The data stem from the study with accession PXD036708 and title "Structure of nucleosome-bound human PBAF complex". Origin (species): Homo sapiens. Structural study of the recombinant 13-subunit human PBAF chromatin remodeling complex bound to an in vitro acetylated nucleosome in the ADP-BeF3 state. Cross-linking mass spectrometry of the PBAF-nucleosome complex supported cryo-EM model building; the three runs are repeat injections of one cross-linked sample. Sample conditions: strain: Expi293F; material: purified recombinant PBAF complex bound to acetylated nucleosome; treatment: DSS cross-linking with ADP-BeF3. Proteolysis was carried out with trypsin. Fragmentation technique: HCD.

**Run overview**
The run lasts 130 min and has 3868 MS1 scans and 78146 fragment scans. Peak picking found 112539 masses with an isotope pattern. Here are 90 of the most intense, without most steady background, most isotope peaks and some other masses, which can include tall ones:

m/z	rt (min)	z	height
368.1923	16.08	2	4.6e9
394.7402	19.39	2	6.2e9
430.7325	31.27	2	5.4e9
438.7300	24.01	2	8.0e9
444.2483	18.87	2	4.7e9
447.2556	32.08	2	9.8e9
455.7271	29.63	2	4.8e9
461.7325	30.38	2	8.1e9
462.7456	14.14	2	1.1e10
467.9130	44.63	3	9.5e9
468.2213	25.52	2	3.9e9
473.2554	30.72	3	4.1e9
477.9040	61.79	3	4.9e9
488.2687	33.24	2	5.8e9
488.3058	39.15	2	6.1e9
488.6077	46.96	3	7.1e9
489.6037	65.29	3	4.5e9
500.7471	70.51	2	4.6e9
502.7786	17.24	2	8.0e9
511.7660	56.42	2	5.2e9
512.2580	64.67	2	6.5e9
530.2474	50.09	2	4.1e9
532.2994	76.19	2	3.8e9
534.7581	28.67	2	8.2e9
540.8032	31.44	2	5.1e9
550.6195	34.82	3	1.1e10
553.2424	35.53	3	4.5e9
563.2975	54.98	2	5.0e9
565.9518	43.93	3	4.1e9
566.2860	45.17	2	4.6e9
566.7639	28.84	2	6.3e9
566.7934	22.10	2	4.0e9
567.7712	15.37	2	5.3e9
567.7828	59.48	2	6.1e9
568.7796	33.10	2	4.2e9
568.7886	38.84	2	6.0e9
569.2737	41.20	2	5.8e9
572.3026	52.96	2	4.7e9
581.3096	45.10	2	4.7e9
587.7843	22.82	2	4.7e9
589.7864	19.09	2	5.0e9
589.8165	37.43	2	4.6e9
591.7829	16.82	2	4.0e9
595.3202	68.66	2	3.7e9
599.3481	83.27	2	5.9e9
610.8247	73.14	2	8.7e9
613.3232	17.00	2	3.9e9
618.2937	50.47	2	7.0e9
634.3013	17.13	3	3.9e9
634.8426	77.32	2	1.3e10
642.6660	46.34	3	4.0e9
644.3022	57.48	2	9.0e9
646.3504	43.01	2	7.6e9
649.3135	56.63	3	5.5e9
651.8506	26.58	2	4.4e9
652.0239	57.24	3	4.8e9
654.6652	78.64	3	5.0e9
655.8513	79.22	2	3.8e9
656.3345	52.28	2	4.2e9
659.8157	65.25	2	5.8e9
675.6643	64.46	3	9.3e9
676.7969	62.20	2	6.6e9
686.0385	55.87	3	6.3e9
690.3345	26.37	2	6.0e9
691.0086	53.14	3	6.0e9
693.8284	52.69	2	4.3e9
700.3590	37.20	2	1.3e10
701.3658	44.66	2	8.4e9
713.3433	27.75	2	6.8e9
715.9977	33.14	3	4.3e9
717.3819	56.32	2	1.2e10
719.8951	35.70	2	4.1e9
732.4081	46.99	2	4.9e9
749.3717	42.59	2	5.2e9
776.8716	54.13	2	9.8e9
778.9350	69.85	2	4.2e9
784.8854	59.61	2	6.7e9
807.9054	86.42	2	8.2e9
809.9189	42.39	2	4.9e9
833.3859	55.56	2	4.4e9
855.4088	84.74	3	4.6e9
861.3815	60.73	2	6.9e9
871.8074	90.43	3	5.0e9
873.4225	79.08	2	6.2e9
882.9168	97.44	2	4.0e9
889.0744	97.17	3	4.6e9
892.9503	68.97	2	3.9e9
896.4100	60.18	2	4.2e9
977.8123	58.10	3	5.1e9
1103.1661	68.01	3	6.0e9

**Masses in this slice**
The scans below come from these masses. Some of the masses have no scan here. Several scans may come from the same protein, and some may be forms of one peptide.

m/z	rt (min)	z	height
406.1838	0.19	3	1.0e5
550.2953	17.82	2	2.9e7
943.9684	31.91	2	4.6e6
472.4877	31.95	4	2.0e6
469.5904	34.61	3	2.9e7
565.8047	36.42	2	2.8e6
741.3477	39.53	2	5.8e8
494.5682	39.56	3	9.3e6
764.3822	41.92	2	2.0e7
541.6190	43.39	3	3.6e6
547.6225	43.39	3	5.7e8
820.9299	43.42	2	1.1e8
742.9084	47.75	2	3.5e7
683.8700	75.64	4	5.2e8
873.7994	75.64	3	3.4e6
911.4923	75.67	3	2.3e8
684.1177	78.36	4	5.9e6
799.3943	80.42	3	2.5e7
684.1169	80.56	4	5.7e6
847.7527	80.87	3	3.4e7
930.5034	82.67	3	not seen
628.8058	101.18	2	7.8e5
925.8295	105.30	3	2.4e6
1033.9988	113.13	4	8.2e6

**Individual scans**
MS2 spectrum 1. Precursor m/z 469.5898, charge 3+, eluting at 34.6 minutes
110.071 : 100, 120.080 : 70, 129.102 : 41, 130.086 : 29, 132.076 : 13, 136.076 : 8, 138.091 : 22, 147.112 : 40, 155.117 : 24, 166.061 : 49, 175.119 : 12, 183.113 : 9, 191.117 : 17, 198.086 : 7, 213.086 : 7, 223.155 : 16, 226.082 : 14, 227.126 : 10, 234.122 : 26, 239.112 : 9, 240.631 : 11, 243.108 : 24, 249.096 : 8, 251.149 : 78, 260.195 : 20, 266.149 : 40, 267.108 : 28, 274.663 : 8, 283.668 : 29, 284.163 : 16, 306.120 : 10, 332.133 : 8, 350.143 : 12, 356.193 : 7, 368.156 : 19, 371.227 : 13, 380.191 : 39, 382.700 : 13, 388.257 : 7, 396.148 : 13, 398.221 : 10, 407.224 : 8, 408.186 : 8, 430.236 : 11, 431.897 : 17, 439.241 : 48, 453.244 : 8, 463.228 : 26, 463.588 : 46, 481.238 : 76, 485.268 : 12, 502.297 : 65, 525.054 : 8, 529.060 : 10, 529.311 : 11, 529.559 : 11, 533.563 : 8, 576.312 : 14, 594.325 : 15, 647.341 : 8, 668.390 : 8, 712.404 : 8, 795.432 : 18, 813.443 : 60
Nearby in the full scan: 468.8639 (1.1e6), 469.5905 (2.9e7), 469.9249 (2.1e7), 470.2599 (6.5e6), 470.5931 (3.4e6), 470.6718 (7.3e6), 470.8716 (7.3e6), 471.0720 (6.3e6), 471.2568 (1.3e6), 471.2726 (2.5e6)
Ions assigned: 147.112 y1 | 260.195 y2 | 388.257 y3 | 502.297 y4 | 813.443 y7 | 407.224 y7^2 | 647.341 y11^2 | 431.897 y11^3 | 251.149 b2 | 380.191 b3 | 481.238 b4 | 594.325 b5 | 129.102 y1-H2O | 130.086 y1-NH3 | 371.227 y3-NH3 | 485.268 y4-NH3 | 795.432 y7-H2O | 398.221 y7-H2O^2 | 463.228 b4-H2O | 576.312 b5-H2O | 223.155 a2 | 453.244 a4 | 463.588 precursor-H2O^3 | 155.117 internal S(-18.01)I-CO | 183.113 internal S(-18.01)I | 239.112 internal HE-CO | 243.108 internal NQ | 249.096 internal HE-H2O | 267.108 internal HE | 350.143 internal HET-H2O | 356.193 internal INQ | 368.156 internal HET | 110.071 immonium H
Likeliest peptide: IHETIES(-18.01)INQLK 0.55; IHETIE(-18.01)SINQLK 0.30
These differ only in where the modification sits.
Source protein: SWI/SNF-related matrix-associated actin-dependent regulator of chromatin subfamily D member 2 (SMARCD2, Q92925) (or a close relative)

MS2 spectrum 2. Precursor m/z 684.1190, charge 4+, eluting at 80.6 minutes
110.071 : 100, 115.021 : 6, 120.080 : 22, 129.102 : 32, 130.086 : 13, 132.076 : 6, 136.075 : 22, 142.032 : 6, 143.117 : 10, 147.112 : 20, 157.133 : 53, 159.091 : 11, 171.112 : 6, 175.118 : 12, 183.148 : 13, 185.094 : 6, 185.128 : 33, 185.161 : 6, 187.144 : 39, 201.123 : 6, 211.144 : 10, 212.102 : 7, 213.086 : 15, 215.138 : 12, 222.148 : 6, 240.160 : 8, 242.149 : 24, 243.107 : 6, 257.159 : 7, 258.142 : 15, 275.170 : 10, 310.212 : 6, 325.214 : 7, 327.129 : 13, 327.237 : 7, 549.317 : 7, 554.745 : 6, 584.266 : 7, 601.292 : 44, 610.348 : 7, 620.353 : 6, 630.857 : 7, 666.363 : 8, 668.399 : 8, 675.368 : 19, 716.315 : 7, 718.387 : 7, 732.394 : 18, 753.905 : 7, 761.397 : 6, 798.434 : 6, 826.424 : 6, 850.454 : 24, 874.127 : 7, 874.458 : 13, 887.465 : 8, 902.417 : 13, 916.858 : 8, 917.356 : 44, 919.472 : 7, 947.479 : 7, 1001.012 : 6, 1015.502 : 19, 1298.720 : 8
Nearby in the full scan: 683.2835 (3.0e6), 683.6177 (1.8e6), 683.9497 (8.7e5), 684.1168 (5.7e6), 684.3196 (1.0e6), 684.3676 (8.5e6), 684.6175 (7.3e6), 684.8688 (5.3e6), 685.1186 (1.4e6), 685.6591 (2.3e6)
Ions assigned: 147.112 y1 | 275.170 y2 | 601.292 y5 | 716.315 y6 | 902.417 y8 | 1015.502 y9 | 1001.012 y18^2 | 850.454 y23^3 | 874.127 y24^3 | 185.128 b2 | 242.149 b3 | 129.102 y1-H2O | 130.086 y1-NH3 | 257.159 y2-H2O | 258.142 y2-NH3 | 584.266 y5-NH3 | 157.133 a2 | 143.117 internal GL-CO | 171.112 internal GL | 183.148 internal PI-CO | 201.123 internal IS | 211.144 internal PI | 212.102 internal PN | 213.086 internal PD | 310.212 internal PIV | 327.129 internal DPN | 110.071 immonium H | 874.458 y24^3 M+1
Likeliest peptide: LAGLLQHPDPIVIN(+0.98)HVISVDPNDQK 0.55; LAGLLQHPDPIVINHVISVDPNDQK as its M+1 isotope 0.25; something unlisted 0.20
Deamidation and a 13C precursor both add about 1 Da.
Source protein: SWI/SNF-related matrix-associated actin-dependent regulator of chromatin subfamily D member 2 (SMARCD2, Q92925), if the peptide is right

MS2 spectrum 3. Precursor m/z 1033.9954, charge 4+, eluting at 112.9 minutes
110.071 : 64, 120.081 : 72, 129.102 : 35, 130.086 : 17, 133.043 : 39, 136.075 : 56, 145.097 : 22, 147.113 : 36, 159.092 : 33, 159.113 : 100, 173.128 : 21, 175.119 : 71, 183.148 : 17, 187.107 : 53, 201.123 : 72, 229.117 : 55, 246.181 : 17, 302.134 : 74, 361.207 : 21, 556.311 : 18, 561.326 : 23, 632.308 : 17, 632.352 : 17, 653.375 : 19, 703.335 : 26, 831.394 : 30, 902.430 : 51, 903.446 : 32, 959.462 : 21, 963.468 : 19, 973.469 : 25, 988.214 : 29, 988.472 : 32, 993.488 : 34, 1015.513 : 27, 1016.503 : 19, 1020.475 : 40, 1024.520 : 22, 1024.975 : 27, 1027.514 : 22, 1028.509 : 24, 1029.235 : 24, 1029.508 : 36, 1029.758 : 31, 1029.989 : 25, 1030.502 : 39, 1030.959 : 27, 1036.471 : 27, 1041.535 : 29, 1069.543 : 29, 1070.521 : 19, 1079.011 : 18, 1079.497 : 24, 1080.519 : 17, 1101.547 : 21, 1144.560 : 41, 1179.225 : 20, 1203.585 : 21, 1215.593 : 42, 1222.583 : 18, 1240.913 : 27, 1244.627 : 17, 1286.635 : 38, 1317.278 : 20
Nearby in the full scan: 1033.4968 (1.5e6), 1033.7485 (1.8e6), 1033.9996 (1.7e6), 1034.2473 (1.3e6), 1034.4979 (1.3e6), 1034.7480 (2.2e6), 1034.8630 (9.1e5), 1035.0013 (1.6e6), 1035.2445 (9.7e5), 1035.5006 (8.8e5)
Ions assigned: 147.113 y1 | 246.181 y2 | 361.207 y3 | 561.326 y5 | 632.352 y6 | 1244.627 y11 | 129.102 y1-H2O | 130.086 y1-NH3 | 1024.520 y19-H2O^2 | 145.097 a2 | 120.081 immonium F | 133.043 immonium C(cam) | 136.075 immonium Y
Likeliest peptide: TAC(+57.02)YDIDVEVDDPLKAQMSNFLASTTNQQEIASLDVK as its M+3 isotope 0.55; something unlisted 0.45
Source protein: SWI/SNF-related matrix-associated actin-dependent regulator of chromatin subfamily D member 2 (SMARCD2, Q92925), if the peptide is right

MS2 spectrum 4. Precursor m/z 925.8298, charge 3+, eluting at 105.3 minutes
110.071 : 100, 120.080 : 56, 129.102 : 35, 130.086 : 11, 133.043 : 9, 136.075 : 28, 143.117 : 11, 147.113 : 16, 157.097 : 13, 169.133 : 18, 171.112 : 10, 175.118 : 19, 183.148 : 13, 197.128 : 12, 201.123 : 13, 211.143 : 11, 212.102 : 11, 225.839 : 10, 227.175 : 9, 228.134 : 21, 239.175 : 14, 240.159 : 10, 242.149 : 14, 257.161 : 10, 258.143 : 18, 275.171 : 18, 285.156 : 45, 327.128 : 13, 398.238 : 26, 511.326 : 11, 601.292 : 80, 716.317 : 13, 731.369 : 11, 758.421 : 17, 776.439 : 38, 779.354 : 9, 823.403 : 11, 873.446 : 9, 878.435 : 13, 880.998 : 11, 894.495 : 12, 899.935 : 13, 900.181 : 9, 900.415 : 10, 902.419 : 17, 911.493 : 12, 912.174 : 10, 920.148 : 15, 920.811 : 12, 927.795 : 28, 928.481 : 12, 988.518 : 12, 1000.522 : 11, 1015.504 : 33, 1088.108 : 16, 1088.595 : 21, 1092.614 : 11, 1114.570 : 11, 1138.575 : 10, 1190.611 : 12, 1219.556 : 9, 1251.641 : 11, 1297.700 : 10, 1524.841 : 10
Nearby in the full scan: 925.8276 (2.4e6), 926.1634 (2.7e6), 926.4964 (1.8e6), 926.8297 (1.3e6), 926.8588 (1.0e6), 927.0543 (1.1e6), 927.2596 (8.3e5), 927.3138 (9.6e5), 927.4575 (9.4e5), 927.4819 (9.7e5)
Ions assigned: 147.113 y1 | 275.171 y2 | 601.292 y5 | 716.317 y6 | 902.419 y8 | 1015.504 y9 | 1114.570 y10 | 1000.522 y18^2 | 157.097 b1 | 228.134 b2 | 285.156 b3 | 398.238 b4 | 511.326 b5 | 776.439 b7 | 988.518 b9 | 1524.841 b14 | 880.998 b16^2 | 130.086 y1-NH3 | 258.143 y2-NH3 | 731.369 y13-NH3^2 | 129.102 a1 | 257.161 a3 | 920.148 precursor-NH3^3 | 143.117 internal GL-CO | 171.112 internal GL | 183.148 internal PI-CO | 201.123 internal IS | 211.143 internal PI | 212.102 internal PN | 227.175 internal LL | 242.149 internal LQ | 327.128 internal DPN | 110.071 immonium H
Likeliest peptide: (+43.01)-LAGLLQHPDPIVINHVISVDPNDQK 0.90
Source protein: SWI/SNF-related matrix-associated actin-dependent regulator of chromatin subfamily D member 2 (SMARCD2, Q92925)

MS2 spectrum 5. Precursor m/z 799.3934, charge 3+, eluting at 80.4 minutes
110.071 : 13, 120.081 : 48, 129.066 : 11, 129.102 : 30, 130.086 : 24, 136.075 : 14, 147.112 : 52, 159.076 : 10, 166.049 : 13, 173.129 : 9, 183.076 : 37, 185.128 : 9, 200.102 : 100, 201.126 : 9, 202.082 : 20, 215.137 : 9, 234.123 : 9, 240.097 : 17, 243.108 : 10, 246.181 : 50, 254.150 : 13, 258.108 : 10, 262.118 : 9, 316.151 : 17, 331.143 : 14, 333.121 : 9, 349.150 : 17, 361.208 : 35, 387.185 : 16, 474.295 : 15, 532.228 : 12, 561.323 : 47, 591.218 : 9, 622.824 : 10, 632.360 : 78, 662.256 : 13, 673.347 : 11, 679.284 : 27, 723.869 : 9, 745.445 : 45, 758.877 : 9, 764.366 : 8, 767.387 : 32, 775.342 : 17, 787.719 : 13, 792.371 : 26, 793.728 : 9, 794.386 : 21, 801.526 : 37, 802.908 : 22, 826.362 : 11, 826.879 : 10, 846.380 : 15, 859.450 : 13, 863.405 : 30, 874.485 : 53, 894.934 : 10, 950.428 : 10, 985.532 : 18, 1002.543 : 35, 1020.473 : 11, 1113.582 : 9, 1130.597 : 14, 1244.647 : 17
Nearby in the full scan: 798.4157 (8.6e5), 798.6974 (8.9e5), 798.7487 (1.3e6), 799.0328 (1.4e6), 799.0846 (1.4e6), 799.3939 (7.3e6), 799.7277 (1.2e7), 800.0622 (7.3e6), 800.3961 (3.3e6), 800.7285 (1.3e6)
Ions assigned: 147.112 y1 | 246.181 y2 | 361.208 y3 | 474.295 y4 | 561.323 y5 | 632.360 y6 | 745.445 y7 | 874.485 y8 | 1002.543 y9 | 1130.597 y10 | 1244.647 y11 | 622.824 y11^2 | 673.347 y12^2 | 723.869 y13^2 | 767.387 y14^2 | 802.908 y15^2 | 859.450 y16^2 | 200.102 b2 | 331.143 b3 | 679.284 b6 | 792.371 b7 | 863.405 b8 | 950.428 b9 | 129.102 y1-H2O | 130.086 y1-NH3 | 1113.582 y10-NH3 | 758.877 y14-NH3^2 | 794.386 y15-NH3^2 | 183.076 b2-NH3 | 662.256 b6-NH3 | 775.342 b7-NH3 | 846.380 b8-NH3 | 793.728 precursor-NH3^3 | 159.076 internal AS | 185.128 internal LA | 202.082 internal SN | 234.123 internal NF-CO | 240.097 internal QE-H2O | 243.108 internal NQ | 258.108 internal QE | 262.118 internal NF | 316.151 internal SLD | 333.121 internal MSN | 349.150 internal SNF | 387.185 internal ASLD | 120.081 immonium F
Likeliest peptide: AQMSNFLASTTNQQEIASLDVK 0.99
Source protein: SWI/SNF-related matrix-associated actin-dependent regulator of chromatin subfamily D member 2 (SMARCD2, Q92925)

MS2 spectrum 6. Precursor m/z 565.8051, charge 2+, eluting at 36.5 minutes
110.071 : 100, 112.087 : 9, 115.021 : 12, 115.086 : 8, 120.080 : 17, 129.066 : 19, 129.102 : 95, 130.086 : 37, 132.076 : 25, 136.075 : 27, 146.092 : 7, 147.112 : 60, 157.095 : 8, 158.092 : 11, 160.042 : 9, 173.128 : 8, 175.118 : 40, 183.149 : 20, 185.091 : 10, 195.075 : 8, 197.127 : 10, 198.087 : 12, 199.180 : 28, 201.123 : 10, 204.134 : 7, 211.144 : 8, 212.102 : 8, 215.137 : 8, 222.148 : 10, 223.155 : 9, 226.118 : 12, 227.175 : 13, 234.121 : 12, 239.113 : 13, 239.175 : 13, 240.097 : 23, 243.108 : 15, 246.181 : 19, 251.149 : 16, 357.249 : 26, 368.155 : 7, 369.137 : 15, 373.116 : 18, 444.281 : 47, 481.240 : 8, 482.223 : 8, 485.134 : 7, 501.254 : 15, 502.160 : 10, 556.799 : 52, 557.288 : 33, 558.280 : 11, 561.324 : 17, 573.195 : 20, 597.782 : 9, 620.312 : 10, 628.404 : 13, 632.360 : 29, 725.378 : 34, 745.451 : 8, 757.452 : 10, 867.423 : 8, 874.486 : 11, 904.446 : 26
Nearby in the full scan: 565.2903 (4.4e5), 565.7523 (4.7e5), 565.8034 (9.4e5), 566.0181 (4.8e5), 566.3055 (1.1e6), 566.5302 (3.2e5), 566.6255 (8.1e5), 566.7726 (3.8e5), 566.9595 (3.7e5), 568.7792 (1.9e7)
Against scan 5, this peptide measures about 1265.56 Da lighter. The peaks in common include scan 5's y1, y2, y5, y6, y7 and y8.
Ions assigned: 147.112 y1 | 246.181 y2 | 561.324 y5 | 632.360 y6 | 745.451 y7 | 874.486 y8 | 129.102 y1-H2O | 130.086 y1-NH3 | 239.113 b2-H2O | 240.097 b2-NH3 | 368.155 b3-H2O | 369.137 b3-NH3 | 481.240 b4-H2O | 482.223 b4-NH3 | 867.423 b8-H2O | 556.799 precursor-H2O^2 | 557.288 precursor-NH3^2
Likeliest peptide: QQEIASLDVK 0.99
Source protein: SWI/SNF-related matrix-associated actin-dependent regulator of chromatin subfamily D member 2 (SMARCD2, Q92925)

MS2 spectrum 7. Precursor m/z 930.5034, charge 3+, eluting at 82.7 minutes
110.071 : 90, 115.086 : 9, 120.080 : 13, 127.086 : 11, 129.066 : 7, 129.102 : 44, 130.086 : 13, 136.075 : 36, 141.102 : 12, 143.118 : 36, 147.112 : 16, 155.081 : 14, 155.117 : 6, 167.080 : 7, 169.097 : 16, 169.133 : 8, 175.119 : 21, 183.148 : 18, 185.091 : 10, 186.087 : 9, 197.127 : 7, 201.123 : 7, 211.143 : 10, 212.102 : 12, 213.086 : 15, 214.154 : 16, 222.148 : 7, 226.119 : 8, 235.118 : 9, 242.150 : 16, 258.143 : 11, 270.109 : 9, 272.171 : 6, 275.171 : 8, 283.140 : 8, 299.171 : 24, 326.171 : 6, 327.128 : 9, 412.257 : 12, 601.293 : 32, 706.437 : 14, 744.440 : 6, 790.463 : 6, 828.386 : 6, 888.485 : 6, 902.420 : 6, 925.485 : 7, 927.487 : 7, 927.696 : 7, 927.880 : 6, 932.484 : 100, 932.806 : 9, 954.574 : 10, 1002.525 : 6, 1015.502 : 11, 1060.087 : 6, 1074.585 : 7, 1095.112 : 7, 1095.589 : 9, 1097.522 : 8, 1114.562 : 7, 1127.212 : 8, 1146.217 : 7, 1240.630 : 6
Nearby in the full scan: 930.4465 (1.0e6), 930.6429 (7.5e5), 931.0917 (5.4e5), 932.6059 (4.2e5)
Ions assigned: 147.112 y1 | 275.171 y2 | 601.293 y5 | 902.420 y8 | 1015.502 y9 | 1114.562 y10 | 242.150 b2 | 299.171 b3 | 412.257 b4 | 790.463 b7 | 1002.525 b9 | 1095.112 b20^2 | 129.102 y1-H2O | 130.086 y1-NH3 | 258.143 y2-NH3 | 143.118 a1 | 214.154 a2 | 326.171 internal DPI | 327.128 internal DPN | 110.071 immonium H
Likeliest peptide: (+57.02)-LAGLLQHPDPIVINHVISVDPNDQK 0.35; something unlisted 0.65
Source protein: SWI/SNF-related matrix-associated actin-dependent regulator of chromatin subfamily D member 2 (SMARCD2, Q92925), if the peptide is right

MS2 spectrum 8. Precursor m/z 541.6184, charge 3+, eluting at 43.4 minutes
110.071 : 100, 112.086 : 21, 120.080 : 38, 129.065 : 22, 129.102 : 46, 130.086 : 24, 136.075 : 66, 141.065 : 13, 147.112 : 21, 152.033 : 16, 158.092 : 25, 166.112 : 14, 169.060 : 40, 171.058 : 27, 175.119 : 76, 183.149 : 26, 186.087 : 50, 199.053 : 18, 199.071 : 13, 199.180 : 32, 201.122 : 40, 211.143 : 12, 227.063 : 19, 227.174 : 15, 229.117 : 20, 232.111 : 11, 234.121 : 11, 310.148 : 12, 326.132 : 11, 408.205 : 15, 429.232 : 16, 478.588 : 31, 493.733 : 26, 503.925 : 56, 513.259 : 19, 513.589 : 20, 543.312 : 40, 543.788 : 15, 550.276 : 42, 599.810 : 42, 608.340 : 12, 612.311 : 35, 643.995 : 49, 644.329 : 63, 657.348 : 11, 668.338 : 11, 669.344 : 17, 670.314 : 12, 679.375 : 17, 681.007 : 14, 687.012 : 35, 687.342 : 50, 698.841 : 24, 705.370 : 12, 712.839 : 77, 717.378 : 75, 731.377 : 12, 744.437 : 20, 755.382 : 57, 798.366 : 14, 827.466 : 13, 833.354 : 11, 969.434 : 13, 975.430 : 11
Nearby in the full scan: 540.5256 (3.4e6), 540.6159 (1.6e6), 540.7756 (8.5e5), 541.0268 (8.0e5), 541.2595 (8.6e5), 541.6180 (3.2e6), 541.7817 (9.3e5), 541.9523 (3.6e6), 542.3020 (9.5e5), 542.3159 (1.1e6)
Ions assigned: 175.119 y1 | 166.112 y2^2 | 408.205 y6^2 | 493.733 y8^2 | 550.276 y9^2 | 599.810 y10^2 | 698.841 y12^2 | 755.382 y13^2 | 503.925 y13^3 | 227.174 b2 | 158.092 y1-NH3 | 798.366 y6-NH3 | 969.434 y8-NH3 | 199.180 a2 | 112.086 immonium R-NH3
Likeliest peptide: IITD(-18.01)VIGNPEEERR 0.50; IIT(-18.01)DVIGNPEEERR 0.40
These differ only in where the modification sits.
Source protein: SWI/SNF-related matrix-associated actin-dependent regulator of chromatin subfamily D member 2 (SMARCD2, Q92925)

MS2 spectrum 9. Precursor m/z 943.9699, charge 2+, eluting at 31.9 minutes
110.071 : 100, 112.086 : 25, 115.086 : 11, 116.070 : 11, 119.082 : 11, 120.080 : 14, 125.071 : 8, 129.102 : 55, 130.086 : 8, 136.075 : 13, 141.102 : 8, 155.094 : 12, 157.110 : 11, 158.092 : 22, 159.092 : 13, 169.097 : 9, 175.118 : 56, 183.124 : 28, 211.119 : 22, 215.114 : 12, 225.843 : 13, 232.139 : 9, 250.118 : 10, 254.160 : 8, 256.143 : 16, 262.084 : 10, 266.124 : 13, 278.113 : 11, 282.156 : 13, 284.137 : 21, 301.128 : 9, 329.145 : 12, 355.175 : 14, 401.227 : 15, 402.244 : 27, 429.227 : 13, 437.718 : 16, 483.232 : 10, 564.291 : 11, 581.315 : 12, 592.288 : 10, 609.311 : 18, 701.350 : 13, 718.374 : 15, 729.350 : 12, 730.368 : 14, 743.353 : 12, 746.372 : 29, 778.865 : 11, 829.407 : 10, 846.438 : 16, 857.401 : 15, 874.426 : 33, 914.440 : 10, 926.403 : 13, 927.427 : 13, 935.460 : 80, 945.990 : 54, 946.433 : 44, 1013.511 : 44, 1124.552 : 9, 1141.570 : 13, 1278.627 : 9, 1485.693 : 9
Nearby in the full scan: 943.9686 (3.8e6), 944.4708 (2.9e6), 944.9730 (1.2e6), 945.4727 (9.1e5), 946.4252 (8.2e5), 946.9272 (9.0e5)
Ions assigned: 175.118 y1 | 232.139 y2 | 402.244 y4 | 1013.511 y9 | 1141.570 y10 | 1278.627 y11 | 609.311 b5 | 746.372 b6 | 874.426 b7 | 1485.693 b12 | 743.353 b12^2 | 778.865 b13^2 | 157.110 y1-H2O | 158.092 y1-NH3 | 215.114 y2-NH3 | 1124.552 y10-NH3 | 211.119 b2-NH3 | 282.156 b3-NH3 | 429.227 b4-NH3 | 592.288 b5-NH3 | 729.350 b6-NH3 | 857.401 b7-NH3 | 581.315 a5 | 718.374 a6 | 846.438 a7 | 935.460 precursor-NH3^2 | 256.143 internal PW-CO | 266.124 internal HQ | 284.137 internal PW | 301.128 internal YH | 329.145 internal AQE | 355.175 internal PWA | 483.232 internal QPWA | 110.071 immonium H | 112.086 immonium R-NH3 | 120.080 immonium F | 136.075 immonium Y | 159.092 immonium W
Likeliest peptide: RAAFYHQPWAQEAVGR 0.90
Source protein: SWI/SNF-related matrix-associated actin-dependent regulator of chromatin subfamily D member 2 (SMARCD2, Q92925)

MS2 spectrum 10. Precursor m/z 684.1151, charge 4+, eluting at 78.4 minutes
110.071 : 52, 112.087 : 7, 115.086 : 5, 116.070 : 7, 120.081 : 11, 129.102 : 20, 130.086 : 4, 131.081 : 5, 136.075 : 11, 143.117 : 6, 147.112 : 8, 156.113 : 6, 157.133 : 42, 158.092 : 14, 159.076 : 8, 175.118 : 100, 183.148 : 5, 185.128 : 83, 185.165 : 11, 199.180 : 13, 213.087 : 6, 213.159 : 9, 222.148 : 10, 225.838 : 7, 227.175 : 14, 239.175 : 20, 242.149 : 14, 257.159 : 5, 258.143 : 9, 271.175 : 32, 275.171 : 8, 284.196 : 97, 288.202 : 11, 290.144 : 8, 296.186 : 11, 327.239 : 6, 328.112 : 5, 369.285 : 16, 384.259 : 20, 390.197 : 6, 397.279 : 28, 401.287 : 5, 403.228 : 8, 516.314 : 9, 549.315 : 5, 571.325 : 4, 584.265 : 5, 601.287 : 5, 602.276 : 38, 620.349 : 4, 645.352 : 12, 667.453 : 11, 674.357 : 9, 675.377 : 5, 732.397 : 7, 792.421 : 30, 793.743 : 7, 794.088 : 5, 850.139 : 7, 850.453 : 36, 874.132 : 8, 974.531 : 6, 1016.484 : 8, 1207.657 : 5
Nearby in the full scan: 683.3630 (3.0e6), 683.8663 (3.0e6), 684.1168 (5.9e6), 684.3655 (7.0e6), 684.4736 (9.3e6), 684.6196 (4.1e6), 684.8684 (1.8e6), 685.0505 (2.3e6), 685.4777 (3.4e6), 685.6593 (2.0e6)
Ions assigned: 147.112 y1 | 275.171 y2 | 390.197 y3 | 602.276 y5 | 1016.484 y9 | 793.743 y21^3 | 850.453 y23^3 | 874.132 y24^3 | 185.128 b2 | 242.149 b3 | 129.102 y1-H2O | 130.086 y1-NH3 | 257.159 y2-H2O | 258.143 y2-NH3 | 584.265 y5-H2O | 157.133 a2 | 284.196 internal GLL | 328.112 internal DPN(+0.98) | 110.071 immonium H
Likeliest peptide: LAGLLQHPDPIVINHVISVDPN(+0.98)DQK 0.85; something unlisted 0.15
Source protein: SWI/SNF-related matrix-associated actin-dependent regulator of chromatin subfamily D member 2 (SMARCD2, Q92925)

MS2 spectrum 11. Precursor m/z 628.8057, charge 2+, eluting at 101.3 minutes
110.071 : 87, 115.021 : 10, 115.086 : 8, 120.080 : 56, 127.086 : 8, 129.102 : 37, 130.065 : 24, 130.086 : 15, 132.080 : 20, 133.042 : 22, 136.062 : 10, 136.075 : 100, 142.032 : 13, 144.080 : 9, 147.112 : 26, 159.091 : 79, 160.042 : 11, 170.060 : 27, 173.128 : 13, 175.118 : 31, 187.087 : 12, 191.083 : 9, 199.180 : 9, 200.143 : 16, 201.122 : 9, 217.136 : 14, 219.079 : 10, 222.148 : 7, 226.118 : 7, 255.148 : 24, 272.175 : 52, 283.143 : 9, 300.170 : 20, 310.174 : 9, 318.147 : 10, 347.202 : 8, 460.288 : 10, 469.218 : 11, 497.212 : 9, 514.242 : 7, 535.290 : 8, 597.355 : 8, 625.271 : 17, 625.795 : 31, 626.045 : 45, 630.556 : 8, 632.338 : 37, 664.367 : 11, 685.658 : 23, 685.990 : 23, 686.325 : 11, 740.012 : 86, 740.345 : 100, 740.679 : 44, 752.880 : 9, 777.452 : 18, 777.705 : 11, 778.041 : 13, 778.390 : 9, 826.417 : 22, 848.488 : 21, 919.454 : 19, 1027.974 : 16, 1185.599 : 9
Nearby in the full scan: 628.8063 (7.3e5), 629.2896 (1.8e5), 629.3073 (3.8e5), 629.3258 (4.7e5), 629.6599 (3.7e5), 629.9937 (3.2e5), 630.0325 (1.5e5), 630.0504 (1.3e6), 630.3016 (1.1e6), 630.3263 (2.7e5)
Ions assigned: 147.112 y1 | 310.174 y2 | 535.290 y4 | 632.338 y5 | 497.212 b4 | 625.271 b5 | 129.102 y1-H2O | 130.086 y1-NH3 | 217.136 a2 | 469.218 a4 | 110.071 immonium H | 136.075 immonium Y
Likeliest peptide: MLDHQPPQYK 0.75; something unlisted 0.25
Source protein: SWI/SNF-related matrix-associated actin-dependent regulator of chromatin subfamily D member 2 (SMARCD2, Q92925), if the peptide is right

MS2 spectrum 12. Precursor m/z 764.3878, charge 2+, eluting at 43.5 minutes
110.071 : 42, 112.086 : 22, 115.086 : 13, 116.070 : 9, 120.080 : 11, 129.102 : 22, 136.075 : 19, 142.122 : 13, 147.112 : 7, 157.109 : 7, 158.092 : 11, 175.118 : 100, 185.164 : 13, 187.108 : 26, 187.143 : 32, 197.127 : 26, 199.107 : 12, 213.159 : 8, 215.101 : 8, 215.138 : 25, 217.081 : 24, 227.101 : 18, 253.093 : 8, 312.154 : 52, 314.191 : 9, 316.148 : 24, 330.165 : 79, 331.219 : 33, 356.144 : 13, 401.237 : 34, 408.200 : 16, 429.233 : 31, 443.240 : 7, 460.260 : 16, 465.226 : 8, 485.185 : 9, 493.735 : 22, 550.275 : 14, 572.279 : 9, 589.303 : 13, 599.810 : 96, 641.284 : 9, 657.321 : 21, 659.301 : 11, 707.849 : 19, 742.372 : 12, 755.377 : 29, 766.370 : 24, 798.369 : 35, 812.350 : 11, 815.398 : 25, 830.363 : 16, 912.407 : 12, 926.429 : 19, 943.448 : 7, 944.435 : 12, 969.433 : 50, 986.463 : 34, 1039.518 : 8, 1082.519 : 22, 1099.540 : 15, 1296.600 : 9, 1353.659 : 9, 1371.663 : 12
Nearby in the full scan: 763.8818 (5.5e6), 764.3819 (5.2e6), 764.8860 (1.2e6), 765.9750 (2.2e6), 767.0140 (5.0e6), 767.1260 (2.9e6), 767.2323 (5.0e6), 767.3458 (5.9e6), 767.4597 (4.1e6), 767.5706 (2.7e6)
Ions assigned: 175.118 y1 | 331.219 y2 | 460.260 y3 | 589.303 y4 | 815.398 y6 | 408.200 y6^2 | 465.226 y7^2 | 986.463 y8 | 493.735 y8^2 | 1099.540 y9 | 550.275 y9^2 | 599.810 y10^2 | 657.321 y11^2 | 707.849 y12^2 | 215.138 b2 | 330.165 b3 | 429.233 b4 | 1353.659 b12 | 157.109 y1-H2O | 158.092 y1-NH3 | 314.191 y2-NH3 | 572.279 y4-NH3 | 798.369 y6-NH3 | 912.407 y7-NH3 | 969.433 y8-NH3 | 1082.519 y9-NH3 | 197.127 b2-H2O | 312.154 b3-H2O | 187.143 a2 | 401.237 a4 | 755.377 precursor-H2O^2 | 185.164 internal VI-CO | 187.108 internal DV-CO | 199.107 internal PE-CO | 213.159 internal VI | 215.101 internal DV | 217.081 internal TD | 227.101 internal PE | 316.148 internal TDV | 356.144 internal PEE | 485.185 internal PEEE | 641.284 internal PEEER | 112.086 immonium R-NH3
Likeliest peptide: ITDVIGNPEEERR 0.99
Source protein: SWI/SNF-related matrix-associated actin-dependent regulator of chromatin subfamily D member 2 (SMARCD2, Q92925)

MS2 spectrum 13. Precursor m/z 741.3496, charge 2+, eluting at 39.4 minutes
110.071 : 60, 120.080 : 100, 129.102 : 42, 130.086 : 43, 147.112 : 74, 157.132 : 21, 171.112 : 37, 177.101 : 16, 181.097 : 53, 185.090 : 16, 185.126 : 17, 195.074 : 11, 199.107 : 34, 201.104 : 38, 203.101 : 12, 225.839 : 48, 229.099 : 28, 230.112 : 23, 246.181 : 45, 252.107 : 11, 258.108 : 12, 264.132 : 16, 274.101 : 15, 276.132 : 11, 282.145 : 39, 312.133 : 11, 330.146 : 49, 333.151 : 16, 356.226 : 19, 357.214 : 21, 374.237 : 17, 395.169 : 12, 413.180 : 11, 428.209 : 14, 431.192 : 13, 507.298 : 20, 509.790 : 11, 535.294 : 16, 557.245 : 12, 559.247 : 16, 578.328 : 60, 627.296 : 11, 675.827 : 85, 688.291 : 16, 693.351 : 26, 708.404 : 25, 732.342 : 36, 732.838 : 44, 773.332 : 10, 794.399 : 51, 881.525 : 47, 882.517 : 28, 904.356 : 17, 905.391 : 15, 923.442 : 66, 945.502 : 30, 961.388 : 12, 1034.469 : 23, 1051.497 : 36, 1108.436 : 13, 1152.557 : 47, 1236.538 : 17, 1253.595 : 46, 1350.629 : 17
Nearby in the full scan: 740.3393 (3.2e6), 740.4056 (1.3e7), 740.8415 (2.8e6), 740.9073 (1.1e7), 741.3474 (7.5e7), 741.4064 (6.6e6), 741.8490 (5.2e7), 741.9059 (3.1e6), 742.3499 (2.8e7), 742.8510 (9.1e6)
Ions assigned: 147.112 y1 | 246.181 y2 | 374.237 y3 | 578.328 y5 | 693.351 y6 | 794.399 y7 | 923.442 y8 | 1051.497 y9 | 1152.557 y10 | 1253.595 y11 | 627.296 y11^2 | 1350.629 y12 | 675.827 y12^2 | 229.099 b2 | 330.146 b3 | 431.192 b4 | 559.247 b5 | 688.291 b6 | 904.356 b8 | 961.388 b9 | 1108.436 b10 | 129.102 y1-H2O | 130.086 y1-NH3 | 356.226 y3-H2O | 357.214 y3-NH3 | 1034.469 y9-NH3 | 312.133 b3-H2O | 413.180 b4-H2O | 201.104 a2 | 732.342 precursor-H2O^2 | 732.838 precursor-NH3^2 | 171.112 internal PT-CO | 181.097 internal PT-H2O | 185.090 internal TT-H2O | 199.107 internal PT | 203.101 internal TT | 230.112 internal TQ | 258.108 internal QE | 274.101 internal TDG | 276.132 internal FQ | 333.151 internal GFQ | 428.209 internal PTTQ | 120.080 immonium F
Likeliest peptide: MPTTQETDGFQVK 0.99
Source protein: SWI/SNF-related matrix-associated actin-dependent regulator of chromatin subfamily D member 2 (SMARCD2, Q92925)

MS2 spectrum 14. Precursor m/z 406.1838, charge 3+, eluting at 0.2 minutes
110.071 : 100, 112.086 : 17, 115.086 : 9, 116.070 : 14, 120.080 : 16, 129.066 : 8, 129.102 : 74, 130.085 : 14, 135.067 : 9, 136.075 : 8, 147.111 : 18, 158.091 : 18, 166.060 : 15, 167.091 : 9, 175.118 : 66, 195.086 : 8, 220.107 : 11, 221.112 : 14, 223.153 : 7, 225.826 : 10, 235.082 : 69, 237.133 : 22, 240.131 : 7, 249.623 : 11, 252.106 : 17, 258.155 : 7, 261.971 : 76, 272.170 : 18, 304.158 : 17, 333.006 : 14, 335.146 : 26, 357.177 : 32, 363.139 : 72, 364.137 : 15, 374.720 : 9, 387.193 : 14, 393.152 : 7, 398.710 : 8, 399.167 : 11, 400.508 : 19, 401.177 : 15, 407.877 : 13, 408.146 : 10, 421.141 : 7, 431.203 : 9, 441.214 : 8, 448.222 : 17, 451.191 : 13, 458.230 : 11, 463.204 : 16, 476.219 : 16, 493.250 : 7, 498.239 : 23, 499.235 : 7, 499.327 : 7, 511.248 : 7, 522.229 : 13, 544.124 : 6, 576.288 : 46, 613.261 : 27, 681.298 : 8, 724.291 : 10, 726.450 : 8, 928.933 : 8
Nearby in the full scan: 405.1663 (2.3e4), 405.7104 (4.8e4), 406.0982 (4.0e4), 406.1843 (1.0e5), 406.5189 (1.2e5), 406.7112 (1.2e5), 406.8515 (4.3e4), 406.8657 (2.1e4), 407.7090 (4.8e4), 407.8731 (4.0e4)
Ions assigned: no assignments
Likeliest peptide: unassigned

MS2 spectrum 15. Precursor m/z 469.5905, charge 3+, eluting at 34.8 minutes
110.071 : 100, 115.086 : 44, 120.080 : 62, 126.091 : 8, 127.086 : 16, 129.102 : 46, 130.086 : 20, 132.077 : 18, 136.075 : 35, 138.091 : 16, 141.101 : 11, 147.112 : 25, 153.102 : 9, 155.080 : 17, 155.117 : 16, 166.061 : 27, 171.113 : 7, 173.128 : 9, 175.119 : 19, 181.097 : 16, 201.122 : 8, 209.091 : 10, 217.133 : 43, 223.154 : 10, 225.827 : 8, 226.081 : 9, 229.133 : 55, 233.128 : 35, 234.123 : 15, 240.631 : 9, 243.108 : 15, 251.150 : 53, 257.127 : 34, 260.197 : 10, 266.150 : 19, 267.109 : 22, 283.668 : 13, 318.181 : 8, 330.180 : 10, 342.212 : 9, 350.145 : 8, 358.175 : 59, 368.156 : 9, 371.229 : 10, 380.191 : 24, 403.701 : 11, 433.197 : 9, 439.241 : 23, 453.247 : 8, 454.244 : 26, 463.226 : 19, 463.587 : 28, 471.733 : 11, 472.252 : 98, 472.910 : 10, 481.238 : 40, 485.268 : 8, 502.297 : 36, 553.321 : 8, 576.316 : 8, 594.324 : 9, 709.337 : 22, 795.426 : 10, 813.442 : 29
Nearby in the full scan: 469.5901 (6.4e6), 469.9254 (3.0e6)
Ions assigned: 147.112 y1 | 260.197 y2 | 502.297 y4 | 813.442 y7 | 251.150 b2 | 380.191 b3 | 481.238 b4 | 594.324 b5 | 453.247 b8^2 | 129.102 y1-H2O | 130.086 y1-NH3 | 371.229 y3-NH3 | 485.268 y4-NH3 | 795.426 y7-H2O | 463.226 b4-H2O | 576.316 b5-H2O | 223.154 a2 | 463.587 precursor-H2O^3 | 350.145 internal HET-H2O | 368.156 internal HET | 110.071 immonium H
Likeliest peptide: IHETIES(-18.01)INQLK 0.55; IHETIE(-18.01)SINQLK 0.30
These differ only in where the modification sits.
Source protein: SWI/SNF-related matrix-associated actin-dependent regulator of chromatin subfamily D member 2 (SMARCD2, Q92925) (or a close relative)

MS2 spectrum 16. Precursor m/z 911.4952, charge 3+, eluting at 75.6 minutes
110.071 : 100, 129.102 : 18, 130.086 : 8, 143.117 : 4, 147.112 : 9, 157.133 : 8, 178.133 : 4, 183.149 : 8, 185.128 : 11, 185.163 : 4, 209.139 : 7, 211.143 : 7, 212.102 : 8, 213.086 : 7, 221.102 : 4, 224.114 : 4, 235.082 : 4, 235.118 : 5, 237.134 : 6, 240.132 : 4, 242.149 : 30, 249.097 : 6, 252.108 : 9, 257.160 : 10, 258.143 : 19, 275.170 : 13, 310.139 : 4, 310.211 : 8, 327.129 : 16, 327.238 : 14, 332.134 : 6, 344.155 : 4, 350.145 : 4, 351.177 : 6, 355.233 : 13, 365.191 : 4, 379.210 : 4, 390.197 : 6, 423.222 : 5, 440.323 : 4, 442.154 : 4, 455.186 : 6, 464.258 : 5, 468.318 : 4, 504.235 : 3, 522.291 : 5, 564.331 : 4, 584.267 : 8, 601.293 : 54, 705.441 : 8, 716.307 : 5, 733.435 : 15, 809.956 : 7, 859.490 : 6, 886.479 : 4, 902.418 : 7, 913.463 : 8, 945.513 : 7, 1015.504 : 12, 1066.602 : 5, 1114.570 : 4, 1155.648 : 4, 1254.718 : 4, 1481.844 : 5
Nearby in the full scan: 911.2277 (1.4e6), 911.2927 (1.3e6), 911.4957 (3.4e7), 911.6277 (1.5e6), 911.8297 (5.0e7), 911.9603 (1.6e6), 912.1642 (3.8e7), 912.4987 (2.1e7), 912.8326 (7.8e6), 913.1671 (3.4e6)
Relative to scan 10, this peptide measures about 0.97 Da lighter. Recurring here: that scan's b2, b3, y1, y2 and y3. Moved by the same mass: that scan's y9 to 1015.504.
Ions assigned: 147.112 y1 | 275.170 y2 | 390.197 y3 | 504.235 y4 | 601.293 y5 | 902.418 y8 | 1015.504 y9 | 1114.570 y10 | 185.128 b2 | 242.149 b3 | 355.233 b4 | 468.318 b5 | 733.435 b7 | 945.513 b9 | 1155.648 b11 | 1254.718 b12 | 1481.844 b14 | 809.956 b15^2 | 859.490 b16^2 | 1066.602 b20^2 | 129.102 y1-H2O | 130.086 y1-NH3 | 257.160 y2-H2O | 258.143 y2-NH3 | 584.267 y5-NH3 | 464.258 b9-H2O^2 | 157.133 a2 | 327.238 a4 | 440.323 a5 | 705.441 a7 | 183.149 internal PI-CO | 209.139 internal HV-CO | 211.143 internal PI | 212.102 internal PN | 213.086 internal PD | 224.114 internal NH-CO | 235.118 internal HP | 237.134 internal HV | 252.108 internal NH | 310.139 internal PDP | 310.211 internal PIV | 327.129 internal DPN | 350.145 internal HPD | 351.177 internal NHV | 365.191 internal INH | 379.210 internal LQH | 423.222 internal PDPI | 442.154 internal DPND | 455.186 internal PNDQ | 522.291 internal PDPIV | 110.071 immonium H
Likeliest peptide: LAGLLQHPDPIVINHVISVDPNDQK 0.99
Source protein: SWI/SNF-related matrix-associated actin-dependent regulator of chromatin subfamily D member 2 (SMARCD2, Q92925)

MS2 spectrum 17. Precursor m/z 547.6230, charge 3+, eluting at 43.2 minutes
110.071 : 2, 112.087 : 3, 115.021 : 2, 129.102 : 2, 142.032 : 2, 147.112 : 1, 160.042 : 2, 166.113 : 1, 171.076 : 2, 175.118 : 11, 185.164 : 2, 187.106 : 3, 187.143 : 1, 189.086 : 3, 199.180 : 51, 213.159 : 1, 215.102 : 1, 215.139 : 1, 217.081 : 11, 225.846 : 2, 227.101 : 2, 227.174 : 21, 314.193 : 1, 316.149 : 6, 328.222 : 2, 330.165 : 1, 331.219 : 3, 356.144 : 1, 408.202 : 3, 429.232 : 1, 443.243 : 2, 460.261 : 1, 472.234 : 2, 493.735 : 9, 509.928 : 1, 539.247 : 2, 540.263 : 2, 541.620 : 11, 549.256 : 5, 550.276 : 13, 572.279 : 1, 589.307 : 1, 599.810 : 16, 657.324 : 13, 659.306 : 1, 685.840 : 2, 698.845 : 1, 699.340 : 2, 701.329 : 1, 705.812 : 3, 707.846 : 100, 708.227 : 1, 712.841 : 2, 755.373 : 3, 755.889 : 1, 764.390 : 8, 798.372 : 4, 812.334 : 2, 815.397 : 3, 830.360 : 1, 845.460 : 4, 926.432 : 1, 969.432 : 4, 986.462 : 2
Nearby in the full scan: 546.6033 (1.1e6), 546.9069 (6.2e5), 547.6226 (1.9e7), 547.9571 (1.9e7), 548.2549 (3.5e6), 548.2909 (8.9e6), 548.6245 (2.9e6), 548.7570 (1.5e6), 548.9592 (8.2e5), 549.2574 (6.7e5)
Compared with scan 12, this peptide measures about 113.09 Da heavier. Shared peaks include that scan's y6, y6^2, y8, y8^2, y9^2, y10^2, y11^2 and y12^2. Shifted by that mass: scan 12's b2 to 328.222 (b3 here).
Ions assigned: 175.118 y1 | 331.219 y2 | 166.113 y2^2 | 460.261 y3 | 589.307 y4 | 815.397 y6 | 408.202 y6^2 | 986.462 y8 | 493.735 y8^2 | 550.276 y9^2 | 599.810 y10^2 | 657.324 y11^2 | 707.846 y12^2 | 472.234 y12^3 | 764.390 y13^2 | 509.928 y13^3 | 227.174 b2 | 328.222 b3 | 314.193 y2-NH3 | 572.279 y4-NH3 | 798.372 y6-NH3 | 969.432 y8-NH3 | 698.845 y12-H2O^2 | 699.340 y12-NH3^2 | 199.180 a2 | 541.620 precursor-H2O^3 | 185.164 internal VI-CO | 187.106 internal DV-CO | 187.143 internal IT-CO | 189.086 internal TD-CO | 213.159 internal VI | 215.102 internal DV | 215.139 internal IT | 217.081 internal TD | 227.101 internal PE | 316.149 internal TDV | 330.165 internal ITD | 356.144 internal PEE | 429.232 internal ITDV | 112.087 immonium R-NH3
Likeliest peptide: IITDVIGNPEEERR 0.99
Source protein: SWI/SNF-related matrix-associated actin-dependent regulator of chromatin subfamily D member 2 (SMARCD2, Q92925)

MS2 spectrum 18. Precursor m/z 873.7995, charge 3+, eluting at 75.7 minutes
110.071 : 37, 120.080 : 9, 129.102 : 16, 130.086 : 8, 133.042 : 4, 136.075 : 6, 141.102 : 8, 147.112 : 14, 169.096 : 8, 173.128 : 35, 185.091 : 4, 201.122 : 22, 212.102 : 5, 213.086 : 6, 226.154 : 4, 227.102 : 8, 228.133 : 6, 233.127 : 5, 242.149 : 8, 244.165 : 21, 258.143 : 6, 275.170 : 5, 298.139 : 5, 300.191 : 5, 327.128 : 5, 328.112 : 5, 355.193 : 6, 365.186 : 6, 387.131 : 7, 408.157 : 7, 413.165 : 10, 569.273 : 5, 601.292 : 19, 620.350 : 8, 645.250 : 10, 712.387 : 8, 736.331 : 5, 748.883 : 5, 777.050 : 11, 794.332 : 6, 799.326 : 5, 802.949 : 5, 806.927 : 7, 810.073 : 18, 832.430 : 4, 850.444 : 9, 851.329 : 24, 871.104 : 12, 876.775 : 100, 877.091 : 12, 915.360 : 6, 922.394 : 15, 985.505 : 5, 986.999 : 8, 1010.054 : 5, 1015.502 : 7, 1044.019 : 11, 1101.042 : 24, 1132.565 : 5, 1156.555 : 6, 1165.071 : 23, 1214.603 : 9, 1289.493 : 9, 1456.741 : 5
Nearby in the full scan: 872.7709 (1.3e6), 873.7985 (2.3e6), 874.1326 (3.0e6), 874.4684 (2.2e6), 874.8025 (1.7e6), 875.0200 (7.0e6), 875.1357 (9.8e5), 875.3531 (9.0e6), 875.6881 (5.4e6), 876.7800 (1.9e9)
Compared with scan 16, the neutral mass is about 113.09 Da lighter. Shared peaks include that scan's y1, y2, y5 and y9. Moved by the same mass, divided by the ion's charge: scan 16's b4 to 242.149 (b3 here), b7 to 620.350 (b6 here), b9 to 832.430 (b8 here), b16^2 to 802.949 (b15^2 here), b20^2 to 1010.054 (b19^2 here).
Ions assigned: 147.112 y1 | 275.170 y2 | 601.292 y5 | 1015.502 y9 | 242.149 b3 | 620.350 b6 | 832.430 b8 | 802.949 b15^2 | 1010.054 b19^2 | 129.102 y1-H2O | 130.086 y1-NH3 | 258.143 y2-NH3 | 110.071 immonium H
Likeliest peptide: AGLLQHPDPIVINHVISVDPNDQK 0.90
Source protein: SWI/SNF-related matrix-associated actin-dependent regulator of chromatin subfamily D member 2 (SMARCD2, Q92925)

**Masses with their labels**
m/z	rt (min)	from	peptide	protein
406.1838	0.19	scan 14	unassigned	-
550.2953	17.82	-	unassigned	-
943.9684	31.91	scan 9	RAAFYHQPWAQEAVGR	SMARCD2
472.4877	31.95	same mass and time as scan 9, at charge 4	RAAFYHQPWAQEAVGR	SMARCD2
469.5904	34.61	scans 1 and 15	IHETIES(-18.01)INQLK (site uncertain)	SMARCD2 (or a close relative)
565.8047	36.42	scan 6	QQEIASLDVK	SMARCD2
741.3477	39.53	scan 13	MPTTQETDGFQVK	SMARCD2
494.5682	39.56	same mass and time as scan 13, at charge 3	MPTTQETDGFQVK	SMARCD2
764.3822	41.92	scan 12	ITDVIGNPEEERR	SMARCD2
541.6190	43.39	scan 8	IITD(-18.01)VIGNPEEERR (site uncertain)	SMARCD2
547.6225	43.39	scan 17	IITDVIGNPEEERR	SMARCD2
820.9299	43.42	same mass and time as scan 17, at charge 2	IITDVIGNPEEERR	SMARCD2
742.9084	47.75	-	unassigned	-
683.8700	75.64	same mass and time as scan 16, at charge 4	LAGLLQHPDPIVINHVISVDPNDQK	SMARCD2
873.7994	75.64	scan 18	AGLLQHPDPIVINHVISVDPNDQK	SMARCD2
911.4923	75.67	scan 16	LAGLLQHPDPIVINHVISVDPNDQK	SMARCD2
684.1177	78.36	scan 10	LAGLLQHPDPIVINHVISVDPN(+0.98)DQK	SMARCD2
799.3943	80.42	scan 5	AQMSNFLASTTNQQEIASLDVK	SMARCD2
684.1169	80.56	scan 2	LAGLLQHPDPIVIN(+0.98)HVISVDPNDQK (uncertain)	SMARCD2, if the peptide is right
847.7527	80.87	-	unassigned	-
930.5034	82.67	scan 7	(+57.02)-LAGLLQHPDPIVINHVISVDPNDQK (only a guess)	SMARCD2, if the peptide is right
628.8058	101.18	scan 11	MLDHQPPQYK (uncertain)	SMARCD2, if the peptide is right
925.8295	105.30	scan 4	(+43.01)-LAGLLQHPDPIVINHVISVDPNDQK	SMARCD2
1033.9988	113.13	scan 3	TAC(+57.02)YDIDVEVDDPLKAQMSNFLASTTNQQEIASLDVK as its M+3 isotope (uncertain)	SMARCD2, if the peptide is right

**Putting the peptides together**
- Scans 1, 4, 5, 6, 8, 9, 10, 12, 13, 15, 16, 17 and 18: 9 peptides of SWI/SNF-related matrix-associated actin-dependent regulator of chromatin subfamily D member 2 (SMARCD2, Q92925). These scans cover residues 277-289, 377-401, 418-451 and 481-509 of its 531 residues. 1 of the peptides could also come from a close relative. Scans 2, 3, 7 and 11 may belong here too.